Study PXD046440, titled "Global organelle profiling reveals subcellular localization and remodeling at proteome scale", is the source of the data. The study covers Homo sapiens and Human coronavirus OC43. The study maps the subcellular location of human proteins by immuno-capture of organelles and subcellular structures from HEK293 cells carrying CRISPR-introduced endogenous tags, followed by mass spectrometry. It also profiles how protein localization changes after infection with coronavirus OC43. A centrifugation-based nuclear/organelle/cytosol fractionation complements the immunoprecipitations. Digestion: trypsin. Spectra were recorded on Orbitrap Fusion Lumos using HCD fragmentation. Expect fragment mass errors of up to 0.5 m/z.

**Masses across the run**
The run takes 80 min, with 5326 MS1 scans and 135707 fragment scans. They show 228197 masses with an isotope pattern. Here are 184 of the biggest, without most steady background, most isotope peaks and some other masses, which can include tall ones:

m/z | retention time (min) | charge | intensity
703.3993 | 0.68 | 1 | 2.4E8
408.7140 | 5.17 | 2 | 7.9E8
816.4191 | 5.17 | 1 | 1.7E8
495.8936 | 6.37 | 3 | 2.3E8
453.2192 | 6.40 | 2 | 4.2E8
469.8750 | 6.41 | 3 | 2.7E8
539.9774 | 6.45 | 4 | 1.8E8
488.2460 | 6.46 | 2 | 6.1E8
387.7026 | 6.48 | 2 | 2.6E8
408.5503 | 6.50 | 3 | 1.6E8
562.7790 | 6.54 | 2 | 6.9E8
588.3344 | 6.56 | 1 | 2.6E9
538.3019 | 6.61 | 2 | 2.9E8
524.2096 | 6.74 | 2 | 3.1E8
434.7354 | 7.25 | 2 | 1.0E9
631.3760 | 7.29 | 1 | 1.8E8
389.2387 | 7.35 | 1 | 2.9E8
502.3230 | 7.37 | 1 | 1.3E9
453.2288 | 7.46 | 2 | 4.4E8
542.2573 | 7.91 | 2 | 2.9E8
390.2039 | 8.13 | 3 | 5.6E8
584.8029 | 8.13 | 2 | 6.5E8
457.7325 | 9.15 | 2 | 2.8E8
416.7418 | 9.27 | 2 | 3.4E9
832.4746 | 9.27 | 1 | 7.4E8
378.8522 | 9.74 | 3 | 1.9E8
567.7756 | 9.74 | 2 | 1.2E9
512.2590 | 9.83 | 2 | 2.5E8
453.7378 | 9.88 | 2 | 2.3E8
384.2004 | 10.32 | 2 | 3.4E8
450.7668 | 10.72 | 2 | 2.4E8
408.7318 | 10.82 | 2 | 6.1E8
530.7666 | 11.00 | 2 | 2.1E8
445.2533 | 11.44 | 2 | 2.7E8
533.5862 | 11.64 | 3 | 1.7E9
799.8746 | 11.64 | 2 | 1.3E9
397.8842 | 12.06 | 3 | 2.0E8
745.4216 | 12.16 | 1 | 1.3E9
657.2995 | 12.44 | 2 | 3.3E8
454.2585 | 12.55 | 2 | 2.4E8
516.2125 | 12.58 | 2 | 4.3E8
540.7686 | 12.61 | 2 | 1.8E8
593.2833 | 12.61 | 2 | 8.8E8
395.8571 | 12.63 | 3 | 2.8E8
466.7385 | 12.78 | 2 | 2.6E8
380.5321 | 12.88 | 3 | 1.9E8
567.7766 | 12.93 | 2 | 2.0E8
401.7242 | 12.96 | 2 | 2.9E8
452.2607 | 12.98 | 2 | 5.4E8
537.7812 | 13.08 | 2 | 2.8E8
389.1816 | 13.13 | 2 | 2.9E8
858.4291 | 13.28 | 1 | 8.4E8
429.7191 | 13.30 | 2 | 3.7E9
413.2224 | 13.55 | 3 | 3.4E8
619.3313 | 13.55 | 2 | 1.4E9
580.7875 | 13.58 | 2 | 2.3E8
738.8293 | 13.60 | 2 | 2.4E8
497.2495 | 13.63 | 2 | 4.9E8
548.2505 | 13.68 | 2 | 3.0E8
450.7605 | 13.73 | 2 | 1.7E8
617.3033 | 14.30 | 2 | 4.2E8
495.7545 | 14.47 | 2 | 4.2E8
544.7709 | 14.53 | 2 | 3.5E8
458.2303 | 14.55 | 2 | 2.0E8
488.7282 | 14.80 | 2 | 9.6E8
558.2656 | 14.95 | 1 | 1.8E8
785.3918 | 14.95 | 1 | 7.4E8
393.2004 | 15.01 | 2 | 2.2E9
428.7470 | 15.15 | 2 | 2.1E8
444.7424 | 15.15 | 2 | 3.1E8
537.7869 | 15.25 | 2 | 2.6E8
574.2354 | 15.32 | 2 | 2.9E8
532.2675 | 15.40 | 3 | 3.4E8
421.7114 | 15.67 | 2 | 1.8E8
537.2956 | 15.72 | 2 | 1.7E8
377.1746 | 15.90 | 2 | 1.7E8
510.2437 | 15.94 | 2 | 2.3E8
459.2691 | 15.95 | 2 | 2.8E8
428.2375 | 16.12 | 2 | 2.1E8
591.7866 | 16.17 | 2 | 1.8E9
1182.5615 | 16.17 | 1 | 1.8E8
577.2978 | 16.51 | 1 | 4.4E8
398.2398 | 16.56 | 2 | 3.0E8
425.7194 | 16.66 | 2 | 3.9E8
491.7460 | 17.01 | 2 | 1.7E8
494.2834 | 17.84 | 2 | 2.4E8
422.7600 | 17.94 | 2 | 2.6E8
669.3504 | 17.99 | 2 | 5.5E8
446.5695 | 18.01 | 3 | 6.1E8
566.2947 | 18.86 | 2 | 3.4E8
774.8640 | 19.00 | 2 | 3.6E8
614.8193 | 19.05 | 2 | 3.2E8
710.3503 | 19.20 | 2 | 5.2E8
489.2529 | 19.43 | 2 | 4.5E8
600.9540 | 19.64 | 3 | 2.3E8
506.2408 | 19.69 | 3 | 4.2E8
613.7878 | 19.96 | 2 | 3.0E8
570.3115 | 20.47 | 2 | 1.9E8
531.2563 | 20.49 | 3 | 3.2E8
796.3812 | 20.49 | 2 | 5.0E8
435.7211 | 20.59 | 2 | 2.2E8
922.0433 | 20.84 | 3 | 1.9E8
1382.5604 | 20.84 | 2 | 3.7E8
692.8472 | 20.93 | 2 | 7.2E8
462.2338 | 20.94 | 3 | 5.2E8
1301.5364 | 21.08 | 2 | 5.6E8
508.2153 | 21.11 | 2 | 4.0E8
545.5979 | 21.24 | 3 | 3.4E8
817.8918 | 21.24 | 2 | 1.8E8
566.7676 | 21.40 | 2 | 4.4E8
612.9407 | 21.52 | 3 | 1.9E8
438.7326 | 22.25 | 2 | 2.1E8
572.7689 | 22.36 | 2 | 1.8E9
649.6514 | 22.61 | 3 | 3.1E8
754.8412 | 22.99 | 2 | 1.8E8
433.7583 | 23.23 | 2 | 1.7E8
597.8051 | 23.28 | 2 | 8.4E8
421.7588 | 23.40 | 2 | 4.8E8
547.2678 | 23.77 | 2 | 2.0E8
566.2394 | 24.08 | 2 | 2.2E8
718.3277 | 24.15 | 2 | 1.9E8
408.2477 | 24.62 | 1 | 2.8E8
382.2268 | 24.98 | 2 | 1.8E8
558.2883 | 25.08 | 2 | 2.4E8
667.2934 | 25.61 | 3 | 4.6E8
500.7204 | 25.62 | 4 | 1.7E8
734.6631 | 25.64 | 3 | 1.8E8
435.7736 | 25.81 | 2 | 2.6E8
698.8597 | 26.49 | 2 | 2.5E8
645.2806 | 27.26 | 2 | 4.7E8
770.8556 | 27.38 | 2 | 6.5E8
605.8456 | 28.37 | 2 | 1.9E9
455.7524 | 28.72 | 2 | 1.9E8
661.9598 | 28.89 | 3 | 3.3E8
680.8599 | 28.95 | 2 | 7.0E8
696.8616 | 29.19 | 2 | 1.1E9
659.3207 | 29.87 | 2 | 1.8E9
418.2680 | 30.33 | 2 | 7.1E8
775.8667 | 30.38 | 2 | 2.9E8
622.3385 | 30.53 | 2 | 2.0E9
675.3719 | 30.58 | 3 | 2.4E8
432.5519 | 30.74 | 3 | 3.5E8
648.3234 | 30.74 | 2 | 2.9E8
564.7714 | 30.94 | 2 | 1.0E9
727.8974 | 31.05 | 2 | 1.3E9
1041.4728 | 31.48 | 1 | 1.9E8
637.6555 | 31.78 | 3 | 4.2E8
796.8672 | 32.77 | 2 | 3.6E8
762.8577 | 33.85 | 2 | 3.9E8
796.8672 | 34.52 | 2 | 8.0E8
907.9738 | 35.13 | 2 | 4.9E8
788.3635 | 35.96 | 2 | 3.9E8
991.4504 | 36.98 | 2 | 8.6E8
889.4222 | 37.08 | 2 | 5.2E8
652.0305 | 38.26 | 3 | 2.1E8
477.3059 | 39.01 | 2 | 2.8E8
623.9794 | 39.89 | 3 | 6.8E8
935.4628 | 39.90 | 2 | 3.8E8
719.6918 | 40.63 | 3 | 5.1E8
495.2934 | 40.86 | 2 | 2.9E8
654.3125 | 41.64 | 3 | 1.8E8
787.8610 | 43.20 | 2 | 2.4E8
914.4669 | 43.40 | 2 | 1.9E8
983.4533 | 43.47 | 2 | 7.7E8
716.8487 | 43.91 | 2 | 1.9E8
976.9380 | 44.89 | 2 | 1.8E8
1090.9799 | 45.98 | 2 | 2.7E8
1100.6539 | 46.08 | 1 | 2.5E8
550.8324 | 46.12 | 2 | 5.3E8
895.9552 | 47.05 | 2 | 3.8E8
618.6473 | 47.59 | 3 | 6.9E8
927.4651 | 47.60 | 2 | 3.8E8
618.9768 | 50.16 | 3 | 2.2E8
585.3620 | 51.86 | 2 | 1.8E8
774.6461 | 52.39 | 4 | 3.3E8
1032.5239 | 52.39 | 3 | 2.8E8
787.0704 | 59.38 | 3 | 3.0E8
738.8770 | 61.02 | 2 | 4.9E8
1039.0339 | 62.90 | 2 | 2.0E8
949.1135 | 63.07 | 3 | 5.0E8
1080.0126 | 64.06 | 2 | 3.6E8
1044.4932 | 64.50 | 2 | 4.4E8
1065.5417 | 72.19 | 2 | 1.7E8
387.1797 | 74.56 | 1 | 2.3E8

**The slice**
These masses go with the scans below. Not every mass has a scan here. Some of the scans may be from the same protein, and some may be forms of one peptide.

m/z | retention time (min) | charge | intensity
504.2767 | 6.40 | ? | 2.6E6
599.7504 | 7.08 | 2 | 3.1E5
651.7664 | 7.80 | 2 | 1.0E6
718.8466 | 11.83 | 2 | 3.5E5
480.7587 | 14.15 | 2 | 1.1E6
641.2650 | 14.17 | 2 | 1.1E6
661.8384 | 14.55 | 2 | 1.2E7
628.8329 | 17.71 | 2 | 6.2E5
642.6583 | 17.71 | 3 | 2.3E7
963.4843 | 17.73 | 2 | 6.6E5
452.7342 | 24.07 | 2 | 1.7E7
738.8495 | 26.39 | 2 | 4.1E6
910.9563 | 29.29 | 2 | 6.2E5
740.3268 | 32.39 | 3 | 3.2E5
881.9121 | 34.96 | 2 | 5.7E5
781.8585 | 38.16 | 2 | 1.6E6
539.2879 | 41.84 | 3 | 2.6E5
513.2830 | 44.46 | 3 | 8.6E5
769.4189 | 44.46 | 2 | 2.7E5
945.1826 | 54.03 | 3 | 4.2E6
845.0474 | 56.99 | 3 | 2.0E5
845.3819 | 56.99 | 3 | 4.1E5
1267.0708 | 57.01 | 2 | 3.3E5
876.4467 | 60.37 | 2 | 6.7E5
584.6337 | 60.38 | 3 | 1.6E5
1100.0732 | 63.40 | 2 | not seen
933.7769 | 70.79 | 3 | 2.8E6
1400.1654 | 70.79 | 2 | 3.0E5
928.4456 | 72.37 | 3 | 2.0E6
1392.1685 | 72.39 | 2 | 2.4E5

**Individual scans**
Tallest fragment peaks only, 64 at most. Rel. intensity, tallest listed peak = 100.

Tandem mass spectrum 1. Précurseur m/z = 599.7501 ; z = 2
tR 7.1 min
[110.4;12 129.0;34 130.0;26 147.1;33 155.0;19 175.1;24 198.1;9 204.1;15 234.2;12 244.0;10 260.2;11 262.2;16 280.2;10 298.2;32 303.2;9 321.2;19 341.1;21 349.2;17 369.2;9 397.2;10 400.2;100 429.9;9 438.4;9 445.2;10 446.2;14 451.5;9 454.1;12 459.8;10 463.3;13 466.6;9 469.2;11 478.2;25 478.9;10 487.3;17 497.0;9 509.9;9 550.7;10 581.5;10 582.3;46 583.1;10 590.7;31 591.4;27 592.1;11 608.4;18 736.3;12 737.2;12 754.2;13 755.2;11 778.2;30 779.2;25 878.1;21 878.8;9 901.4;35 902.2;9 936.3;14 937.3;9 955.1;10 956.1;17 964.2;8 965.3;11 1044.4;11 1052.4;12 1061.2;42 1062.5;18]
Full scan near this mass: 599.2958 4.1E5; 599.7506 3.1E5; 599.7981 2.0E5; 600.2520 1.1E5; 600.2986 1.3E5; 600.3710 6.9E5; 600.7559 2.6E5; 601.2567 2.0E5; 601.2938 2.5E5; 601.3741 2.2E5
Matched peaks: 147.1 y_1, 262.2 y_2, 349.2 y_3, 463.3 y_4, 754.2 y_6, 901.4 y_7, 451.5 y_7(2+), 1061.2 y_8, 298.2 b_2, 445.2 b_3, 608.4 b_4, 736.3 b_5, 1052.4 b_8, 129.0 y_1-H2O, 446.2 y_4-NH3, 280.2 b_2-H2O, 590.7 precursor-H2O(2+), 902.2 y_7+i
Ranking:
  HC[Carbamidomethyl]FYQNSDK (very strong)
From: N-acetyltransferase ESCO2 (ESCO2, Q56NI9)

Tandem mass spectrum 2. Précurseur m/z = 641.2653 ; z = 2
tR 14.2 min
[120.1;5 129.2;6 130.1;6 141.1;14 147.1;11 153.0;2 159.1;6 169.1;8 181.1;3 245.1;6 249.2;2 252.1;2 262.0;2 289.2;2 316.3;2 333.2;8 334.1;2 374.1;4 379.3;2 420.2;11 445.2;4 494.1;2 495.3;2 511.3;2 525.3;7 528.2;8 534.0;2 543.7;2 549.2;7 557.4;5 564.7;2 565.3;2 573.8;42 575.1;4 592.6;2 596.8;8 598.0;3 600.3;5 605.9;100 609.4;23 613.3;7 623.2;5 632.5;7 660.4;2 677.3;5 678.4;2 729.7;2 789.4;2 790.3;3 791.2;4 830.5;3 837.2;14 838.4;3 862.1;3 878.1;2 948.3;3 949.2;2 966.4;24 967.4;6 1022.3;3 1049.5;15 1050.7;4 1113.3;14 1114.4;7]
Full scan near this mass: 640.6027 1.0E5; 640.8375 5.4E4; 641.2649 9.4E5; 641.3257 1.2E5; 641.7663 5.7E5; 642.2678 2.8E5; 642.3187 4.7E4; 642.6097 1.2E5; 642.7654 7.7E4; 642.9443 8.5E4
Matched peaks: 147.1 y_1, 333.2 y_2, 420.2 y_3, 549.2 y_4, 677.3 y_5, 837.2 y_6, 966.4 y_7, 1113.3 y_8, 557.4 y_8(2+), 605.9 y_9(2+), 169.1 b_2, 445.2 b_4, 862.1 b_7, 129.2 y_1-H2O, 948.3 y_7-H2O, 141.1 a_2, 159.1 immonium W, 678.4 y_5+i, 838.4 y_6+i, 967.4 y_7+i, 1114.4 y_8+i
Ranking:
  APM[Oxidation]EC[Carbamidomethyl]QESWK (very strong)
From: Hyaluronan mediated motility receptor (HMMR, O75330)

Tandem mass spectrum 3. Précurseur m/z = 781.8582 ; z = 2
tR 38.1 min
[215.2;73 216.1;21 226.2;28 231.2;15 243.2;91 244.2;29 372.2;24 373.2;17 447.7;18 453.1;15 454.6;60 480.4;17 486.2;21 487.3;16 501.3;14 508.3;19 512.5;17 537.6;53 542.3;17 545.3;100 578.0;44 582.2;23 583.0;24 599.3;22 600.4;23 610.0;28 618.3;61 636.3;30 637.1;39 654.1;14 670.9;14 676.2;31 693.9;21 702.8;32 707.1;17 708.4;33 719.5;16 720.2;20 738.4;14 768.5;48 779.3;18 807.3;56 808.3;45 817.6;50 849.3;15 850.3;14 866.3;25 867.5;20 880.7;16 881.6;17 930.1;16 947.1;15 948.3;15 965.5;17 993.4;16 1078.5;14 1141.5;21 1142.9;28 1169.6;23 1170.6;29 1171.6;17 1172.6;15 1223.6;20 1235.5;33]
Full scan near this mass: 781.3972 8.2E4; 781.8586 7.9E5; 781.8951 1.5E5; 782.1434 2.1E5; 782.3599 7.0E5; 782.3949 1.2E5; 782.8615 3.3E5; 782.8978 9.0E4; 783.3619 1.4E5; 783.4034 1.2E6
Matched peaks: 231.2 y_2, 707.1 y_6, 243.2 b_2, 372.2 b_3, 486.2 b_4, 599.3 b_5, 508.3 y_5-H3PO4, 738.4 y_7-H3PO4, 866.3 y_8-H3PO4, 582.2 b_5-NH3, 215.2 a_2
Ranking:
  LEENLQETHS[Phospho]AVL (very weak)
  LEENLQET[Phospho]HSAVL (very weak)
From: Solute carrier family 35 member F2 (SLC35F2, Q8IXU6), if the peptide is right

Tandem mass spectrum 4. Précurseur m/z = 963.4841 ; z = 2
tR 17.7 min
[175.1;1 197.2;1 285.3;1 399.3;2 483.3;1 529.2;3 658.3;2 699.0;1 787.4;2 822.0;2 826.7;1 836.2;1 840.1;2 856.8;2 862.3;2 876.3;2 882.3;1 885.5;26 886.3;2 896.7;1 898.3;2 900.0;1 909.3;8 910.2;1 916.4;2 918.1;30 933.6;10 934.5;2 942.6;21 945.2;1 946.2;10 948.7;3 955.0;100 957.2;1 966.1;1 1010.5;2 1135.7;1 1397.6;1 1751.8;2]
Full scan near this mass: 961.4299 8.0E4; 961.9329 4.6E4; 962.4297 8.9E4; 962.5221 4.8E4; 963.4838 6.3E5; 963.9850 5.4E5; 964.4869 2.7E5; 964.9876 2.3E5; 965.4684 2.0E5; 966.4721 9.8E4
Matched peaks: 175.1 y_1, 529.2 y_5, 787.4 y_7, 916.4 y_8, 1010.5 b_10, 1397.6 b_13, 1751.8 b_17, 876.3 b_17(2+), 898.3 y_8-H2O
Ranking:
  GRAPC[Carbamidomethyl]AGPSREEELAAVR (very strong)
From: Multiple myeloma tumor-associated protein 2 (MMTAG2, Q9BU76)

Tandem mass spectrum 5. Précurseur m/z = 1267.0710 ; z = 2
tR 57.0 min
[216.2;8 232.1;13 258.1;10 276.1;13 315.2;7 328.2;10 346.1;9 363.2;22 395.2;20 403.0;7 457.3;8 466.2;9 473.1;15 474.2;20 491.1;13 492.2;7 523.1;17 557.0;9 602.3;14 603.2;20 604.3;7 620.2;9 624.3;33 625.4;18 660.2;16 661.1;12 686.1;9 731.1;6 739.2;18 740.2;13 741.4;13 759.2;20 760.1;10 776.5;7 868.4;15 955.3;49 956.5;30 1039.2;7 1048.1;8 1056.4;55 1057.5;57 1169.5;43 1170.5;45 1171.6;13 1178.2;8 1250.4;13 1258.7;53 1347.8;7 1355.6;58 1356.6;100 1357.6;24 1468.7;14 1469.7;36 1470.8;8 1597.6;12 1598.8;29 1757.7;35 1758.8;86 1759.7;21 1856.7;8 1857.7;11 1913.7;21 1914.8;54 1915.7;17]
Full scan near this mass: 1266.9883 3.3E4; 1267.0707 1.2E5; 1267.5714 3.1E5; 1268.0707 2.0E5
Matched peaks: 232.1 y_2, 395.2 y_3, 466.2 y_4, 523.1 y_5, 624.3 y_6, 739.2 y_7, 868.4 y_8, 955.3 y_9, 1056.4 y_10, 1169.5 y_11, 1355.6 y_12, 1468.7 y_13, 1597.6 y_14, 1757.7 y_15, 1856.7 y_16, 1913.7 y_17, 216.2 b_2, 363.2 b_3, 491.1 b_4, 620.2 b_5, 776.5 b_7, 346.1 b_3-NH3, 473.1 b_4-H2O, 474.2 b_4-NH3, 602.3 b_5-H2O, 603.2 b_5-NH3, 660.2 b_6-NH3, 759.2 b_7-NH3, 604.3 b_5-NH3+i, 625.4 y_6+i, 760.1 b_7-NH3+i, 1857.7 y_16+i
Ranking:
  QSFQEGVC[Carbamidomethyl]EIWLTSEDTGAYGR (very strong)
From: Threonylcarbamoyladenosine tRNA methylthiotransferase (CDKAL1, Q5VV42)

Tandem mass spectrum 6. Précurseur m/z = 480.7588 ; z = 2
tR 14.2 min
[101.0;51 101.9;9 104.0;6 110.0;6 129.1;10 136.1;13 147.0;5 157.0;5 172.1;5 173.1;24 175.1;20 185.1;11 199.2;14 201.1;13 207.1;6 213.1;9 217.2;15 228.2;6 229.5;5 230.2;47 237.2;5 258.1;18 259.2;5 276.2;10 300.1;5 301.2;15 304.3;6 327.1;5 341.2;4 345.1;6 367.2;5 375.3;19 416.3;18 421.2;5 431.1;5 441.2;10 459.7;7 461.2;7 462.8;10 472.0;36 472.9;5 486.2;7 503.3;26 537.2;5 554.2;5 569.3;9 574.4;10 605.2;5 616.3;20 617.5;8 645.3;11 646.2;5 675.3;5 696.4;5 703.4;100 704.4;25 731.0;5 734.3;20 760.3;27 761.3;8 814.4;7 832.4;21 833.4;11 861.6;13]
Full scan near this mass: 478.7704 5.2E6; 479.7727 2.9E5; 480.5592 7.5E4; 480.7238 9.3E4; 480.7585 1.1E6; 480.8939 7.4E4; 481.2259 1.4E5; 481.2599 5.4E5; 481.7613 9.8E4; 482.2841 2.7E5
Matched peaks: 175.1 y_1, 276.2 y_2, 375.3 y_3, 503.3 y_4, 616.3 y_5, 703.4 y_6, 832.4 y_7, 129.1 b_1, 258.1 b_2, 345.1 b_3, 157.0 y_1-H2O, 814.4 y_7-H2O, 327.1 b_3-H2O, 569.3 b_5-NH3, 101.0 a_1, 230.2 a_2, 472.0 precursor-H2O(2+), 617.5 y_5+i, 704.4 y_6+i, 833.4 y_7+i
Ranking:
  [Carbamidomethyl]-AESLQVTR (moderate)
From: Vesicle-fusing ATPase (NSF, P46459), if the peptide is right

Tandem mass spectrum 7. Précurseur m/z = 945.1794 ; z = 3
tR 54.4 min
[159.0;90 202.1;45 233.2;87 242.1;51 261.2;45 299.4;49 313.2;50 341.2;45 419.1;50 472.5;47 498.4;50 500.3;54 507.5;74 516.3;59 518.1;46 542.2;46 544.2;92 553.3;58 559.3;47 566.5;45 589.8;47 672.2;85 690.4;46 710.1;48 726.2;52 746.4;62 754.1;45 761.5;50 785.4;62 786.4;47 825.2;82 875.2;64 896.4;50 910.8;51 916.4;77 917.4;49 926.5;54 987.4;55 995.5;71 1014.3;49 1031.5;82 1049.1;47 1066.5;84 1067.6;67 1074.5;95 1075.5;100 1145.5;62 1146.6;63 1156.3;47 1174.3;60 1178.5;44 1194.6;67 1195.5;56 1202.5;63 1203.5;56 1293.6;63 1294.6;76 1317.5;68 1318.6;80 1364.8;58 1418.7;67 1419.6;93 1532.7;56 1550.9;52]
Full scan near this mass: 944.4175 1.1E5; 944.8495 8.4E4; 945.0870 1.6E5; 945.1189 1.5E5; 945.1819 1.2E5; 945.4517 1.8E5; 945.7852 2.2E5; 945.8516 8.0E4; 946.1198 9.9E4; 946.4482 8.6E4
Matched peaks: 896.4 y_8, 995.5 y_9, 1066.5 y_10, 1194.6 y_11, 1293.6 y_12, 1364.8 y_13, 875.2 y_17(2+), 1014.3 b_10, 242.1 y_2-H2O, 910.8 y_18(2+) or b_19-H2O(2+), 1067.6 y_10+i, 1195.5 y_11+i
Ranking:
  Q[Deamidated]TASVTLQAIAAQNAAVQAVNAHSNILK (very weak)
  QTASVTLQAIAAQN[Deamidated]AAVQAVNAHSNILK (very weak)
From: MICOS complex subunit MIC60 (IMMT, Q16891), if the peptide is right

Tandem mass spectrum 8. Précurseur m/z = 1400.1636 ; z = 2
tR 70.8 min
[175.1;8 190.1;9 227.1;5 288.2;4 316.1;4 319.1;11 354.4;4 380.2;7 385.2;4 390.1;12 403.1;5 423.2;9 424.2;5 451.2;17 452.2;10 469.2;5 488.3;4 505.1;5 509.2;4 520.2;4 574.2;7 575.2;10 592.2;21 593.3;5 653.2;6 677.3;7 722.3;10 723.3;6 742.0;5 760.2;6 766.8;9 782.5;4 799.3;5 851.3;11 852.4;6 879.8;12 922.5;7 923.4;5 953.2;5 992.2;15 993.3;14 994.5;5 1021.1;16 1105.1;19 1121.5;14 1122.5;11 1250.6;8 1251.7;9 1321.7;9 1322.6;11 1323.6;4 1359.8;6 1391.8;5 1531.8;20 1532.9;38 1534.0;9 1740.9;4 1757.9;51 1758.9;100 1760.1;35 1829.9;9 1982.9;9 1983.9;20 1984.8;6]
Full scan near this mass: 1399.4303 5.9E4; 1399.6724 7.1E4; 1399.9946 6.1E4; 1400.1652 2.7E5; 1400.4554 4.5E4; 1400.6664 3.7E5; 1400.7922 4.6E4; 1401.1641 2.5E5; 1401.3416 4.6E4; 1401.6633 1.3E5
Matched peaks: 175.1 y_1, 288.2 y_2, 488.3 y_4, 575.2 y_5, 722.3 y_6, 851.3 y_7, 922.5 y_8, 1250.6 y_12, 1321.7 y_13, 1531.8 y_15, 766.8 y_15(2+), 1757.9 y_17, 879.8 y_17(2+), 1982.9 y_20, 992.2 y_20(2+), 190.1 b_1, 319.1 b_2, 390.1 b_3, 505.1 b_4, 592.2 b_5, 760.2 b_7, 1740.9 y_17-NH3, 574.2 b_5-H2O, 742.0 b_7-H2O, 799.3 b_8-H2O, 953.2 b_10-H2O, 1121.5 y_11 or b_12-H2O, 593.3 b_5+i, 723.3 y_6+i, 852.4 y_7+i, 923.4 y_8+i
Ranking:
  [Acetyl]-M[Oxidation]EADSPAGPGAPEPLAEGAAAEFSSLLR (very strong)
From: Solute carrier family 35 member F2 (SLC35F2, Q8IXU6)

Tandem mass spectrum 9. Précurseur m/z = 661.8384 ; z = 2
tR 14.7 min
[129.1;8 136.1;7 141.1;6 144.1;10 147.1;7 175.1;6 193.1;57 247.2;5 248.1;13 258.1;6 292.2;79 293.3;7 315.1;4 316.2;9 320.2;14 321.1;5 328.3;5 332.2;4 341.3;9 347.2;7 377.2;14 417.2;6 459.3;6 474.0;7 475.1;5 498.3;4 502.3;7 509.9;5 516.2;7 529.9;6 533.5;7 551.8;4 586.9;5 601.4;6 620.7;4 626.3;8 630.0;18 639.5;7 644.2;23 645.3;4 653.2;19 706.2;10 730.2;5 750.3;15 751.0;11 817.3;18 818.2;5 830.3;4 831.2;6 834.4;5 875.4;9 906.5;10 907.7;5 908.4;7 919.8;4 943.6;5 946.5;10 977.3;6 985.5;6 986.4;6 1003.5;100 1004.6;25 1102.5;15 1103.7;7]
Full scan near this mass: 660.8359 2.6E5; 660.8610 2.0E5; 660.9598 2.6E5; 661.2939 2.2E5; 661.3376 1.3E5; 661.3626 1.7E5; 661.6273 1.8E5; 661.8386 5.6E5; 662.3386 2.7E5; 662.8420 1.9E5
Matched peaks: 147.1 y_1, 601.4 y_5, 817.3 y_7, 946.5 y_8, 1003.5 y_9, 502.3 y_9(2+), 1102.5 y_10, 551.8 y_10(2+), 320.2 b_2, 377.2 b_3, 129.1 y_1-H2O, 985.5 y_9-H2O, 193.1 a_1, 292.2 a_2, 136.1 immonium Y, 818.2 y_7+i, 1004.6 y_9+i, 1103.7 y_10+i
Ranking:
  [Carbamidomethyl]-YVGESEANIRK (moderate)
From: Vesicle-fusing ATPase (NSF, P46459), if the peptide is right

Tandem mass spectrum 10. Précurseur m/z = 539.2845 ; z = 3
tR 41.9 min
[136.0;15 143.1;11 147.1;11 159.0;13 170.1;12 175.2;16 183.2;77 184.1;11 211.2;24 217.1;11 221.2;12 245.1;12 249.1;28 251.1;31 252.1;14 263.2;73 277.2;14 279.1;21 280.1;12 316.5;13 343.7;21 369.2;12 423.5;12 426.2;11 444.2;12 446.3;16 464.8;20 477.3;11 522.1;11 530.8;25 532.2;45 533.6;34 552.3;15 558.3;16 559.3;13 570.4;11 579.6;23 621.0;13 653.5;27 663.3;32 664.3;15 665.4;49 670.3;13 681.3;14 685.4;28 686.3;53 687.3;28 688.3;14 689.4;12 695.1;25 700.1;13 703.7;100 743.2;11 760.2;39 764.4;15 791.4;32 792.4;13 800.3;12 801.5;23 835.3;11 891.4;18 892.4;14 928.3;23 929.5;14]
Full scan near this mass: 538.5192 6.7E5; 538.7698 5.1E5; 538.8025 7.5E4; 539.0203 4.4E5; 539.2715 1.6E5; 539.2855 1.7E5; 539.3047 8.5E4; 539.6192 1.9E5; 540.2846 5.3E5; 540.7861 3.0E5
Matched peaks: 175.2 y_1, 532.2 y_4, 663.3 y_5, 791.4 y_6, 464.8 y_7(2+), 703.7 y_11(2+), 760.2 y_12(2+), 211.2 b_2, 477.3 b_8(2+), 670.3 b_6-H2O, 183.2 a_2, 664.3 y_5+i, 792.4 y_6+i
Ranking:
  PITFTQHQMPLFR (very strong)
From: Sentrin-specific protease 2 (SENP2, Q9HC62)

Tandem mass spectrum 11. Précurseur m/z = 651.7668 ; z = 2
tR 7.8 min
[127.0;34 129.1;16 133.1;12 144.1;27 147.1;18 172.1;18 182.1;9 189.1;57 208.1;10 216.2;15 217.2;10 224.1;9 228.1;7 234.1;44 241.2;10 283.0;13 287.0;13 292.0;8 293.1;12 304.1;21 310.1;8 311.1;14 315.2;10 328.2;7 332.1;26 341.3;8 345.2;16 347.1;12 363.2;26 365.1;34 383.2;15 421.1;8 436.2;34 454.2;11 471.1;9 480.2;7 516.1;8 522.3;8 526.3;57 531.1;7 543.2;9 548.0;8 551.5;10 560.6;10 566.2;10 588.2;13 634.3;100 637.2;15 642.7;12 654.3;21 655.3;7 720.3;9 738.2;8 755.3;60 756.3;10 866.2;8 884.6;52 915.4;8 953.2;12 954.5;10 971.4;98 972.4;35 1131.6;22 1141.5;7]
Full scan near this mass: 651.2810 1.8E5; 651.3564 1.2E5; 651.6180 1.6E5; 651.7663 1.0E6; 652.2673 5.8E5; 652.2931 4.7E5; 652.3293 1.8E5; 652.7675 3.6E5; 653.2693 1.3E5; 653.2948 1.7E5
Matched peaks: 147.1 y_1, 234.1 y_2, 363.2 y_3, 526.3 y_4, 654.3 y_5, 755.3 y_6, 884.6 y_7, 971.4 y_8, 566.2 y_9(2+), 172.1 b_1, 332.1 b_2, 129.1 y_1-H2O, 216.2 y_2-H2O, 345.2 y_3-H2O, 315.2 b_2-NH3, 531.1 b_4-NH3, 144.1 a_1, 304.1 a_2, 642.7 precursor-H2O(2+), 655.3 y_5+i, 756.3 y_6+i, 972.4 y_8+i
Ranking:
  [Carbamidomethyl]-NC[Carbamidomethyl]SETQYESK (strong)
From: 14-3-3 protein gamma (YWHAG, P61981)

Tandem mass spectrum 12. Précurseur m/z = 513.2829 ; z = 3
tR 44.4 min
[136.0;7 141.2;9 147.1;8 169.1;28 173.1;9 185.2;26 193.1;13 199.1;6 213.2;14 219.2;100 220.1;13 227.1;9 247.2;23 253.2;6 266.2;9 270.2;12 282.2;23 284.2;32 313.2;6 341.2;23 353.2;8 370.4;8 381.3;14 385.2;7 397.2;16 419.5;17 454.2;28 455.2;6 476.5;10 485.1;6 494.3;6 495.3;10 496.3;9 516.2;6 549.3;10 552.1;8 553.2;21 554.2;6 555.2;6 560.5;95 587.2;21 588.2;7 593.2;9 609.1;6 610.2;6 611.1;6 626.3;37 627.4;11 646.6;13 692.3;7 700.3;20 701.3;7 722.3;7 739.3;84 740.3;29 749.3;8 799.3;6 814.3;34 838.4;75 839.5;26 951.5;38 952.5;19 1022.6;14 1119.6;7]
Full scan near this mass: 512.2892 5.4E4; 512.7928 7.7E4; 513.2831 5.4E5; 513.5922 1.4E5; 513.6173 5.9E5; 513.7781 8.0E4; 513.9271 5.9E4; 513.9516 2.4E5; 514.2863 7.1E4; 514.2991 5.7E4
Matched peaks: 147.1 y_1, 284.2 y_2, 397.2 y_3, 199.1 y_3(2+), 626.3 y_5, 739.3 y_6, 370.4 y_6(2+), 838.4 y_7, 419.5 y_7(2+), 951.5 y_8, 476.5 y_8(2+), 1022.6 y_9, 1119.6 y_10, 560.5 y_10(2+), 646.6 y_12(2+), 247.2 b_2, 516.2 b_5, 587.2 b_6, 700.3 b_7, 799.3 b_8, 266.2 y_2-H2O, 495.3 y_4-NH3, 722.3 y_6-NH3, 219.2 a_2, 588.2 b_6+i, 627.4 y_5+i, 701.3 b_7+i, 740.3 y_6+i, 839.5 y_7+i, 952.5 y_8+i
Ranking:
  FVGDPALVLNDIHK (very strong)
From: Dystroglycan 1 (DAG1, Q14118)

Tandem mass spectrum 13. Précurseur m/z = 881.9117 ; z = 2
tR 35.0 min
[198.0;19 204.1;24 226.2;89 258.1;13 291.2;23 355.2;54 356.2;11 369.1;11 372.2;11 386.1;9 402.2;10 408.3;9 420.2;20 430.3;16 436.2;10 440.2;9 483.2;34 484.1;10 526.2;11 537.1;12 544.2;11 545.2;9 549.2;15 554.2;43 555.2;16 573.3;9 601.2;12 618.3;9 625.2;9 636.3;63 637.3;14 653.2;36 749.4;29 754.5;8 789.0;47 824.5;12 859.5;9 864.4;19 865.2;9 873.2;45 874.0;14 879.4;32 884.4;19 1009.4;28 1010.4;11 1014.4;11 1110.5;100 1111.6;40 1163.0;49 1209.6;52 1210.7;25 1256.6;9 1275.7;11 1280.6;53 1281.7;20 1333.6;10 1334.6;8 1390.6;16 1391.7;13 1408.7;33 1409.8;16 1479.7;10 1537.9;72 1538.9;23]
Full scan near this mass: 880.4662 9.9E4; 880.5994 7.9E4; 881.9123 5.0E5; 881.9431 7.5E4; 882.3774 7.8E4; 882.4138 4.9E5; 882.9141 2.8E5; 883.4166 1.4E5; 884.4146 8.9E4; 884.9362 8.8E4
Matched peaks: 204.1 y_2, 291.2 y_3, 420.2 y_4, 549.2 y_5, 636.3 y_6, 749.4 y_7, 1009.4 y_9, 1110.5 y_10, 1209.6 y_11, 1280.6 y_12, 1408.7 y_13, 1537.9 y_14, 226.2 b_2, 355.2 b_3, 483.2 b_4, 554.2 b_5, 653.2 b_6, 754.5 b_7, 1014.4 b_9, 402.2 y_4-H2O, 618.3 y_6-H2O, 537.1 b_5-NH3, 198.0 a_2, 526.2 a_5, 873.2 precursor-H2O(2+), 356.2 b_3+i, 484.1 b_4+i, 555.2 b_5+i, 637.3 y_6+i, 1010.4 y_9+i, 1111.6 y_10+i, 1210.7 y_11+i, 1281.7 y_12+i, 1409.8 y_13+i, 1538.9 y_14+i
Ranking:
  PQEQAVTEMISEESGK (very strong)
From: Sentrin-specific protease 2 (SENP2, Q9HC62)

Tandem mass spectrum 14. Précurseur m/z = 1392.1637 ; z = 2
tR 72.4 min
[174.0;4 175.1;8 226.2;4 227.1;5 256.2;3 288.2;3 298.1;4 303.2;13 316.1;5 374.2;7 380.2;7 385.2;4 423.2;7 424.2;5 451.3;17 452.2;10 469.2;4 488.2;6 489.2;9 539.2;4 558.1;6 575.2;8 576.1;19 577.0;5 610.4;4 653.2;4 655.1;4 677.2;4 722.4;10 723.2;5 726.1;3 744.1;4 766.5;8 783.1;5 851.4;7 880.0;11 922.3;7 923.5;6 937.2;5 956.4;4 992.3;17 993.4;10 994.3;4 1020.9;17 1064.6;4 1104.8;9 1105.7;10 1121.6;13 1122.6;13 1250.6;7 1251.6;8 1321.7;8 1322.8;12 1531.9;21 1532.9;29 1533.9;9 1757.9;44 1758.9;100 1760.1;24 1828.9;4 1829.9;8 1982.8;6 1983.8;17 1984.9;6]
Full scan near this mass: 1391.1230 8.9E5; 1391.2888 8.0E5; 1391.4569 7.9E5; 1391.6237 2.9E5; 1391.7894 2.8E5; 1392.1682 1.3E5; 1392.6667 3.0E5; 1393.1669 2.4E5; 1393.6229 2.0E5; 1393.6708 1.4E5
Compared with scan 8, this peptide measures about 16.00 Da lighter. Recurring here: that scan's y_7, y_8, y_12, y_13, y_15, y_15(2+), y_17 and y_20(2+). Shifted by that mass: that scan's b_1 to 174.0, b_2 to 303.2, b_3 to 374.2, b_4 to 489.2, b_5 to 576.1.
Matched peaks: 175.1 y_1, 288.2 y_2, 488.2 y_4, 575.2 y_5, 722.4 y_6, 851.4 y_7, 922.3 y_8, 1064.6 y_10, 1121.6 y_11, 1250.6 y_12, 1321.7 y_13, 1531.9 y_15, 766.5 y_15(2+), 1757.9 y_17, 1828.9 y_18, 992.3 y_20(2+), 1020.9 y_21(2+), 1104.8 y_23(2+), 174.0 b_1, 303.2 b_2, 374.2 b_3, 489.2 b_4, 576.1 b_5, 744.1 b_7, 558.1 b_5-H2O, 655.1 b_6-H2O, 726.1 b_7-H2O, 783.1 b_8-H2O, 937.2 b_10-H2O, 577.0 b_5+i, 723.2 y_6+i
Ranking:
  [Acetyl]-MEADSPAGPGAPEPLAEGAAAEFSSLLR (very strong)
From: Solute carrier family 35 member F2 (SLC35F2, Q8IXU6)

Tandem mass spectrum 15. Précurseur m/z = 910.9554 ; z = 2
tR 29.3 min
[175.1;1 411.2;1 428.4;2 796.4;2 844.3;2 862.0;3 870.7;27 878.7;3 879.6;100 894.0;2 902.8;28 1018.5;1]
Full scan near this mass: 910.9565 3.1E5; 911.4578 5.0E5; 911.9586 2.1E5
Matched peaks: 175.1 y_1, 428.4 y_4, 844.3 b_7-NH3, 902.8 precursor-NH3(2+)
Ranking:
  QRENYLGNSLM[Oxidation]APVGR (weak)
From: Multiple myeloma tumor-associated protein 2 (MMTAG2, Q9BU76), if the peptide is right

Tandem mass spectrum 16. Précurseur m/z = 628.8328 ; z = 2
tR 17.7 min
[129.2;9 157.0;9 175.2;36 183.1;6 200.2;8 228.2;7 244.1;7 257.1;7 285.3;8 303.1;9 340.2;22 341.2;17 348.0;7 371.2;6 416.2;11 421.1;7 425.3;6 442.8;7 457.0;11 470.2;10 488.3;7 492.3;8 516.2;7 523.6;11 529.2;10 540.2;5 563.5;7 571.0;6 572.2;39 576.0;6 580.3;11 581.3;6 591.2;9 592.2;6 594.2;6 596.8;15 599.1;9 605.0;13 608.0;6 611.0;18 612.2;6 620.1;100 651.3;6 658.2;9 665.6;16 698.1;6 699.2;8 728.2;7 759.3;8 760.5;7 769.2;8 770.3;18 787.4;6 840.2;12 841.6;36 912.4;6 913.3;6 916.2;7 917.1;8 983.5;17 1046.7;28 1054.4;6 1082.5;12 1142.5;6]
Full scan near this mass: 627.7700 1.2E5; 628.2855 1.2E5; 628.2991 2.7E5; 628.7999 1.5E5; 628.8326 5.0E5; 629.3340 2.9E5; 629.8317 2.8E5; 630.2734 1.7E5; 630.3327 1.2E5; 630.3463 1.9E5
Compared with scan 4, the neutral mass is about 669.30 Da lighter. The two peak together, so the shorter may have broken off the longer in the ion source. The peaks in common include scan 4's y_1, y_5 and y_7. Shifted by that mass: that scan's b_13 to 728.2 (b_6 here), b_17 to 1082.5 (b_10 here).
Matched peaks: 175.2 y_1, 416.2 y_4, 529.2 y_5, 658.2 y_6, 787.4 y_7, 580.3 y_10(2+), 470.2 b_4, 599.1 b_5, 728.2 b_6, 841.6 b_7, 912.4 b_8, 457.0 b_8(2+), 983.5 b_9, 1082.5 b_10, 257.1 y_2-NH3, 770.3 y_7-NH3, 1142.5 y_10-NH3, 157.0 a_2 or y_1-H2O, 620.1 precursor-H2O(2+)
Ranking:
  PSREEELAAVR (very strong)
From: Multiple myeloma tumor-associated protein 2 (MMTAG2, Q9BU76)

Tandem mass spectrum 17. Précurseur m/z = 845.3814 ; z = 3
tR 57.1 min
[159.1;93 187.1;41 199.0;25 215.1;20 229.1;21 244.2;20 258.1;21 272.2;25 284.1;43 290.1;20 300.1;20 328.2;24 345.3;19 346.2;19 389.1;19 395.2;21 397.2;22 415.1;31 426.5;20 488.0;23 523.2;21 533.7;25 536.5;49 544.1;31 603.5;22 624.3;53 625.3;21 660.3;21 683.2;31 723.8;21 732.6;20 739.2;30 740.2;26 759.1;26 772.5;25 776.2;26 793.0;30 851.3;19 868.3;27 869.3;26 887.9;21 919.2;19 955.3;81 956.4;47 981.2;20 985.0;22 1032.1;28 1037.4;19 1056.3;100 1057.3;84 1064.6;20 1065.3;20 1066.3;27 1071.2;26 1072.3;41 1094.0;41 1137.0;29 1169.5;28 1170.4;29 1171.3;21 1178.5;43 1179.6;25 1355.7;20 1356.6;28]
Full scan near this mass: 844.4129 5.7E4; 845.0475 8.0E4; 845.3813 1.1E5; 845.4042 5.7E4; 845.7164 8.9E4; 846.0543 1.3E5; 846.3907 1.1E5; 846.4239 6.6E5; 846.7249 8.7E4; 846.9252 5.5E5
Matched peaks: 395.2 y_3, 523.2 y_5, 624.3 y_6, 739.2 y_7, 868.3 y_8, 955.3 y_9, 1056.3 y_10, 1169.5 y_11, 1355.7 y_12, 776.2 b_7, 1065.3 b_9, 1178.5 b_10, 683.2 b_11(2+), 199.0 b_2-NH3, 919.2 b_8-NH3, 159.1 immonium W, 625.3 y_6+i, 956.4 y_9+i, 1057.3 y_10+i, 1179.6 b_10+i
Ranking:
  QSFQEGVC[Carbamidomethyl]EIWLTSEDTGAYGR as its M+1 isotope (very strong)
From: Threonylcarbamoyladenosine tRNA methylthiotransferase (CDKAL1, Q5VV42)

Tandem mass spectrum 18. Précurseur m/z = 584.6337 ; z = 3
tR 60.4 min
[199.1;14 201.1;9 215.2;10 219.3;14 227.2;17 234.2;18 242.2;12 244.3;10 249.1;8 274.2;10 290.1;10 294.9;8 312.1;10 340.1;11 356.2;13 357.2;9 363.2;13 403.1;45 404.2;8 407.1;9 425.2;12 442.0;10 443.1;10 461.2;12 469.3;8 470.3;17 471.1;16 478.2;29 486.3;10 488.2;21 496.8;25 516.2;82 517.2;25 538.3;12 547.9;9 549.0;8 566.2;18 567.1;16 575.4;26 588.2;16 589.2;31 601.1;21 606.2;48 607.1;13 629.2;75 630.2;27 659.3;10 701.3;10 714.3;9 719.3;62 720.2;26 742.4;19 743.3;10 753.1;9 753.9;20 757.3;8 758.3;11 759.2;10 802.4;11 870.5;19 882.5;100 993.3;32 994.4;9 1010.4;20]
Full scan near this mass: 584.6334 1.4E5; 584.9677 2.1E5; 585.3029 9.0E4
Matched peaks: 234.2 y_2, 363.2 y_3, 478.2 y_4, 606.2 y_5, 719.3 y_6, 882.5 y_7, 1010.4 y_8, 274.2 b_2, 403.1 b_3, 516.2 b_4, 742.4 b_6, 870.5 b_7, 589.2 y_5-NH3, 701.3 y_6-H2O, 488.2 a_4, 629.2 b_5 or b_10-H2O(2+), 404.2 b_3+i, 607.1 y_5+i, 720.2 y_6+i, 743.3 b_6+i
Ranking:
  IC[Carbamidomethyl]EILLQYLQDESK (very strong)
From: Sentrin-specific protease 2 (SENP2, Q9HC62)

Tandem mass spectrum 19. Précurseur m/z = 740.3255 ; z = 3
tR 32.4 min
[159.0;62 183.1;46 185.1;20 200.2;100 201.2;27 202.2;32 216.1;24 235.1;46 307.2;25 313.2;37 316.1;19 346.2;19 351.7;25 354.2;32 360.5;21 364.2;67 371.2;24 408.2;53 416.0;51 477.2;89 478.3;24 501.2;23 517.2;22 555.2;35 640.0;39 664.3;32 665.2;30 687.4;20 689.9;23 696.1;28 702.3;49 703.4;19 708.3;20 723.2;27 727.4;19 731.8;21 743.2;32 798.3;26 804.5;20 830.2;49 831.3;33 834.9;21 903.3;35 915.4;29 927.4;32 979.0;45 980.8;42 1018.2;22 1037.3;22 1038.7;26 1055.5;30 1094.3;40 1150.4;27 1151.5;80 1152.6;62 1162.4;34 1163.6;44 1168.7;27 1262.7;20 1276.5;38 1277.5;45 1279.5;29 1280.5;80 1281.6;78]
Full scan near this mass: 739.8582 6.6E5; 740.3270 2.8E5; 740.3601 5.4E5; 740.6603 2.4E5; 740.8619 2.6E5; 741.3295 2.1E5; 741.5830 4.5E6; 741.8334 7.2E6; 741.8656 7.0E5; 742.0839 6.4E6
Matched peaks: 307.2 y_2, 408.2 y_3, 555.2 y_4, 743.2 y_6, 903.3 y_7, 1018.2 y_8, 1162.4 y_10, 1276.5 y_11, 708.3 y_18(3+), 235.1 b_2, 364.2 b_3, 477.2 b_4, 702.3 b_6, 351.7 b_6(2+), 830.2 b_7, 416.0 b_7(2+), 1037.3 b_18(2+), 346.2 b_3-H2O, 478.3 b_4+i, 703.4 b_6+i, 831.3 b_7+i
Ranking:
  PHEIPQQLNGSDC[Carbamidomethyl]GMFTC[Carbamidomethyl]K (very strong)
From: Sentrin-specific protease 2 (SENP2, Q9HC62)

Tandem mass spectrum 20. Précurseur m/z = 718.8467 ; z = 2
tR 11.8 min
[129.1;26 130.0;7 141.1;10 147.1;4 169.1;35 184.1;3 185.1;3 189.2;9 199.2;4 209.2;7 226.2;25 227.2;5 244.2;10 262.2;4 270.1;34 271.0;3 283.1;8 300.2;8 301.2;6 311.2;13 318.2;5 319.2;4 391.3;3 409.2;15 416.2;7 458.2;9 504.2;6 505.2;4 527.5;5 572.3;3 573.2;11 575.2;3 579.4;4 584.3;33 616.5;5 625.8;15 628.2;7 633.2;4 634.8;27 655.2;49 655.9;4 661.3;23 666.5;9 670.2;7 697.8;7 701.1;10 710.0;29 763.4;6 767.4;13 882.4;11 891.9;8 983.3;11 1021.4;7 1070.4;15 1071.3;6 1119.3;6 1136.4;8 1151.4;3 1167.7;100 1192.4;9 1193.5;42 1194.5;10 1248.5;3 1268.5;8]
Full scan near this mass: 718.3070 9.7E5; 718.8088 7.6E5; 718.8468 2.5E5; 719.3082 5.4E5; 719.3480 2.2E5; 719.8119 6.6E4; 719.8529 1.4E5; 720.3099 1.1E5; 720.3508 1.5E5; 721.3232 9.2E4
Matched peaks: 579.4 y_5, 767.4 y_7, 882.4 y_8, 983.3 y_9, 1070.4 y_10, 1167.7 y_11, 584.3 y_11(2+), 1268.5 y_12, 634.8 y_12(2+), 169.1 b_2, 270.1 b_3, 575.2 y_11-H2O(2+), 625.8 y_12-H2O(2+), 661.3 y_13-H2O(2+), 141.1 a_2, 710.0 precursor-H2O(2+), 1071.3 y_10+i
Ranking:
  PATPSTDSTTTTTR (very strong)
From: Dystroglycan 1 (DAG1, Q14118)

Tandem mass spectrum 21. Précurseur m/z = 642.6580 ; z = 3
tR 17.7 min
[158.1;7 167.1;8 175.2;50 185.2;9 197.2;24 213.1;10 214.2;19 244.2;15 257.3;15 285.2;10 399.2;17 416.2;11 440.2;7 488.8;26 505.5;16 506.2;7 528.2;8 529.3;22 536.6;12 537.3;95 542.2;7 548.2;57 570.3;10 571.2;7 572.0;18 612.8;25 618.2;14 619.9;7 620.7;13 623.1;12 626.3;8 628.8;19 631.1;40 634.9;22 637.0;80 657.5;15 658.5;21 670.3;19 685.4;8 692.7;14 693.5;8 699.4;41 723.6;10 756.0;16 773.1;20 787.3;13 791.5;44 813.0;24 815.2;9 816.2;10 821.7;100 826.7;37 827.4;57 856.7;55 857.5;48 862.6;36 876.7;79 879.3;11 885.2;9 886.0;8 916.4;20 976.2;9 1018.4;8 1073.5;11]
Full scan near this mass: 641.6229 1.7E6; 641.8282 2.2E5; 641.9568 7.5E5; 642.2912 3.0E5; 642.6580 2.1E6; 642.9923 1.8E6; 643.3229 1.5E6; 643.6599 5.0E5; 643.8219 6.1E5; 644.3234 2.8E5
The same neutral mass as scan 4, in a different charge state and at about the same time. Shared peaks include scan 4's b_17(2+), y_1, y_5, y_7 and y_8.
Matched peaks: 175.2 y_1, 416.2 y_4, 529.3 y_5, 658.5 y_6, 787.3 y_7, 916.4 y_8, 536.6 y_9(2+), 628.8 y_11(2+), 657.5 y_12(2+), 692.7 y_13(2+), 773.1 y_14(2+), 821.7 y_15(2+), 548.2 y_15(3+), 856.7 y_16(2+), 214.2 b_2, 285.2 b_3, 542.2 b_5, 670.3 b_7, 506.2 b_10(2+), 570.3 b_11(2+), 634.9 b_12(2+), 699.4 b_13(2+), 756.0 b_14(2+), 791.5 b_15(2+), 827.4 b_16(2+), 876.7 b_17(2+), 158.1 y_1-NH3, 399.2 y_4-NH3, 619.9 y_11-H2O(2+), 197.2 b_2-NH3, 637.0 precursor-H2O(3+)
Ranking:
  GRAPC[Carbamidomethyl]AGPSREEELAAVR (very strong)
From: Multiple myeloma tumor-associated protein 2 (MMTAG2, Q9BU76)

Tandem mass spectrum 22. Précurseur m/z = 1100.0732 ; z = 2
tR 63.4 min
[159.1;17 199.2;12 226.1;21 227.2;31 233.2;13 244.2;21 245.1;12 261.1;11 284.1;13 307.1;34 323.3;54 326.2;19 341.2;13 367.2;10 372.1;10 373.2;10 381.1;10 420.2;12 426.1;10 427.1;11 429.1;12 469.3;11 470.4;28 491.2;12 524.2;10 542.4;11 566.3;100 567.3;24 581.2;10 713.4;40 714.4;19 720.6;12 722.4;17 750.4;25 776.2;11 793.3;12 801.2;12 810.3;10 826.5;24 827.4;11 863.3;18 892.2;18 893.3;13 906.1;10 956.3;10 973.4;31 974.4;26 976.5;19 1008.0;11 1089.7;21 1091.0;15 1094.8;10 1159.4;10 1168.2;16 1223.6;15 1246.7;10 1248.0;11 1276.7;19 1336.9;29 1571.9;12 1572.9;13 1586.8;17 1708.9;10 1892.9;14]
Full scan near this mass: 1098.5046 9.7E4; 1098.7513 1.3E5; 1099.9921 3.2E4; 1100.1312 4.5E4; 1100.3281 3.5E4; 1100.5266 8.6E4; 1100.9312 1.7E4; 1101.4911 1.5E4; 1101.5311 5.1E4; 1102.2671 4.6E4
Matched peaks: 307.1 y_2, 420.2 y_3, 491.2 y_4, 1223.6 y_10, 1336.9 y_11, 1586.8 y_13, 750.4 b_8, 863.3 b_9, 976.5 b_10, 1089.7 b_11, 1708.9 b_16, 1892.9 b_18, 426.1 b_5-NH3, 722.4 a_8
Ranking:
  LGANSGLHIIIFDEIDAIC[Carbamidomethyl]K (strong)
From: Vesicle-fusing ATPase (NSF, P46459)

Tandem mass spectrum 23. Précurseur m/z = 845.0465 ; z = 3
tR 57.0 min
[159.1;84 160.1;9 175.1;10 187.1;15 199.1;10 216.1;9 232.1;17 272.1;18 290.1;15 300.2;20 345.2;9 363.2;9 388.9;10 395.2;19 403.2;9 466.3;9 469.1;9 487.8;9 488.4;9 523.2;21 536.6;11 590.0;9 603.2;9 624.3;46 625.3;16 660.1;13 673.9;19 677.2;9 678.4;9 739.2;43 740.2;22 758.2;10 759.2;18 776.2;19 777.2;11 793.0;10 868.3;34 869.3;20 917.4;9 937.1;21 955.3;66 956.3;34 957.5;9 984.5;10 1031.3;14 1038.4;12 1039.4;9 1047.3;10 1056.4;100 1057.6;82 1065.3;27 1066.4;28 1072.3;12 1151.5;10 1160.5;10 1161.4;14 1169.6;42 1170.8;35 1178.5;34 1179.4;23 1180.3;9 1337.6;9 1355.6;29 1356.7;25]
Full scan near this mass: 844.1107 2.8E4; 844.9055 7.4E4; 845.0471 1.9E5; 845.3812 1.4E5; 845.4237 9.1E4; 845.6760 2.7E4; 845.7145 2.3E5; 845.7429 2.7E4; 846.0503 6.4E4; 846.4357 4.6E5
The same neutral mass as scan 5, at another charge and at about the same time. The peaks in common include scan 5's y_5, y_6, y_7, y_8, y_9, y_10, y_11 and y_12.
Matched peaks: 175.1 y_1, 232.1 y_2, 395.2 y_3, 466.3 y_4, 523.2 y_5, 624.3 y_6, 739.2 y_7, 868.3 y_8, 955.3 y_9, 1056.4 y_10, 1169.6 y_11, 1355.6 y_12, 216.1 b_2, 363.2 b_3, 677.2 b_6, 776.2 b_7, 1065.3 b_9, 1178.5 b_10, 1038.4 y_10-H2O, 603.2 b_5-NH3, 758.2 b_7-H2O, 759.2 b_7-NH3, 1047.3 b_9-H2O, 1160.5 b_10-H2O, 1161.4 b_10-NH3, 673.9 b_11-H2O(2+), 1151.5 b_20(2+) or y_11-H2O, 159.1 immonium W, 625.3 y_6+i, 740.2 y_7+i, 777.2 b_7+i, 869.3 y_8+i, 956.3 y_9+i, 1179.4 b_10+i, 1356.7 y_12+i
Ranking:
  QSFQEGVC[Carbamidomethyl]EIWLTSEDTGAYGR (very strong)
From: Threonylcarbamoyladenosine tRNA methylthiotransferase (CDKAL1, Q5VV42)

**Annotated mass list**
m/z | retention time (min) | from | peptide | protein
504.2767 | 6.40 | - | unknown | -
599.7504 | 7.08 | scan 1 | HC[Carbamidomethyl]FYQNSDK | ESCO2
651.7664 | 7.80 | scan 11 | [Carbamidomethyl]-NC[Carbamidomethyl]SETQYESK | YWHAG
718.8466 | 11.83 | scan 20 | PATPSTDSTTTTTR | DAG1
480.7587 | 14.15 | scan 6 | [Carbamidomethyl]-AESLQVTR (uncertain) | NSF, if the peptide is right
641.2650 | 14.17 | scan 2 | APM[Oxidation]EC[Carbamidomethyl]QESWK | HMMR
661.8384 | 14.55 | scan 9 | [Carbamidomethyl]-YVGESEANIRK (uncertain) | NSF, if the peptide is right
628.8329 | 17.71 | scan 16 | PSREEELAAVR | MMTAG2
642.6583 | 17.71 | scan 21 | GRAPC[Carbamidomethyl]AGPSREEELAAVR | MMTAG2
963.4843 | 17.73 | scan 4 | GRAPC[Carbamidomethyl]AGPSREEELAAVR | MMTAG2
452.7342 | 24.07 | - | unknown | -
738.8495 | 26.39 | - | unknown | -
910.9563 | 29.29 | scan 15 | QRENYLGNSLM[Oxidation]APVGR (uncertain) | MMTAG2, if the peptide is right
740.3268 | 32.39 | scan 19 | PHEIPQQLNGSDC[Carbamidomethyl]GMFTC[Carbamidomethyl]K | SENP2
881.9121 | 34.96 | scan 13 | PQEQAVTEMISEESGK | SENP2
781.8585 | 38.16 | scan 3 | LEENLQETHS[Phospho]AVL (only a guess) | SLC35F2, if the peptide is right
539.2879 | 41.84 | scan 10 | PITFTQHQMPLFR | SENP2
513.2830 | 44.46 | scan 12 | FVGDPALVLNDIHK | DAG1
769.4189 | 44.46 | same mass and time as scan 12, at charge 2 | FVGDPALVLNDIHK | DAG1
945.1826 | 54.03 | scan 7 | Q[Deamidated]TASVTLQAIAAQNAAVQAVNAHSNILK (only a guess) | IMMT, if the peptide is right
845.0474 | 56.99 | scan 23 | QSFQEGVC[Carbamidomethyl]EIWLTSEDTGAYGR | CDKAL1
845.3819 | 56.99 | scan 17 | QSFQEGVC[Carbamidomethyl]EIWLTSEDTGAYGR as its M+1 isotope | CDKAL1
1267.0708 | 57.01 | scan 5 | QSFQEGVC[Carbamidomethyl]EIWLTSEDTGAYGR | CDKAL1
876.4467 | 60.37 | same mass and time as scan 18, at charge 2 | IC[Carbamidomethyl]EILLQYLQDESK | SENP2
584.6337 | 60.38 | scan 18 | IC[Carbamidomethyl]EILLQYLQDESK | SENP2
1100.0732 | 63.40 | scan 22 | LGANSGLHIIIFDEIDAIC[Carbamidomethyl]K | NSF
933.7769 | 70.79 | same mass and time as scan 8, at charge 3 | [Acetyl]-M[Oxidation]EADSPAGPGAPEPLAEGAAAEFSSLLR | SLC35F2
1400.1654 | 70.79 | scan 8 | [Acetyl]-M[Oxidation]EADSPAGPGAPEPLAEGAAAEFSSLLR | SLC35F2
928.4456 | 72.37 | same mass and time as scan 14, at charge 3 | [Acetyl]-MEADSPAGPGAPEPLAEGAAAEFSSLLR | SLC35F2
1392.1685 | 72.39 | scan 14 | [Acetyl]-MEADSPAGPGAPEPLAEGAAAEFSSLLR | SLC35F2

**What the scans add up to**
- Scans 4, 16 and 21: 2 peptides of Multiple myeloma tumor-associated protein 2 (MMTAG2, Q9BU76). These scans cover residues 54-71 of its 263 residues. Scan 15 may belong here too.
- Scans 10, 13, 18 and 19: 4 peptides of Sentrin-specific protease 2 (SENP2, Q9HC62). These scans cover residues 180-195, 504-517, 536-554 and 564-576 of its 589 residues.
- Scans 12 and 20: 2 peptides of Dystroglycan 1 (DAG1, Q14118). These scans cover residues 434-447 and 612-625 of its 895 residues.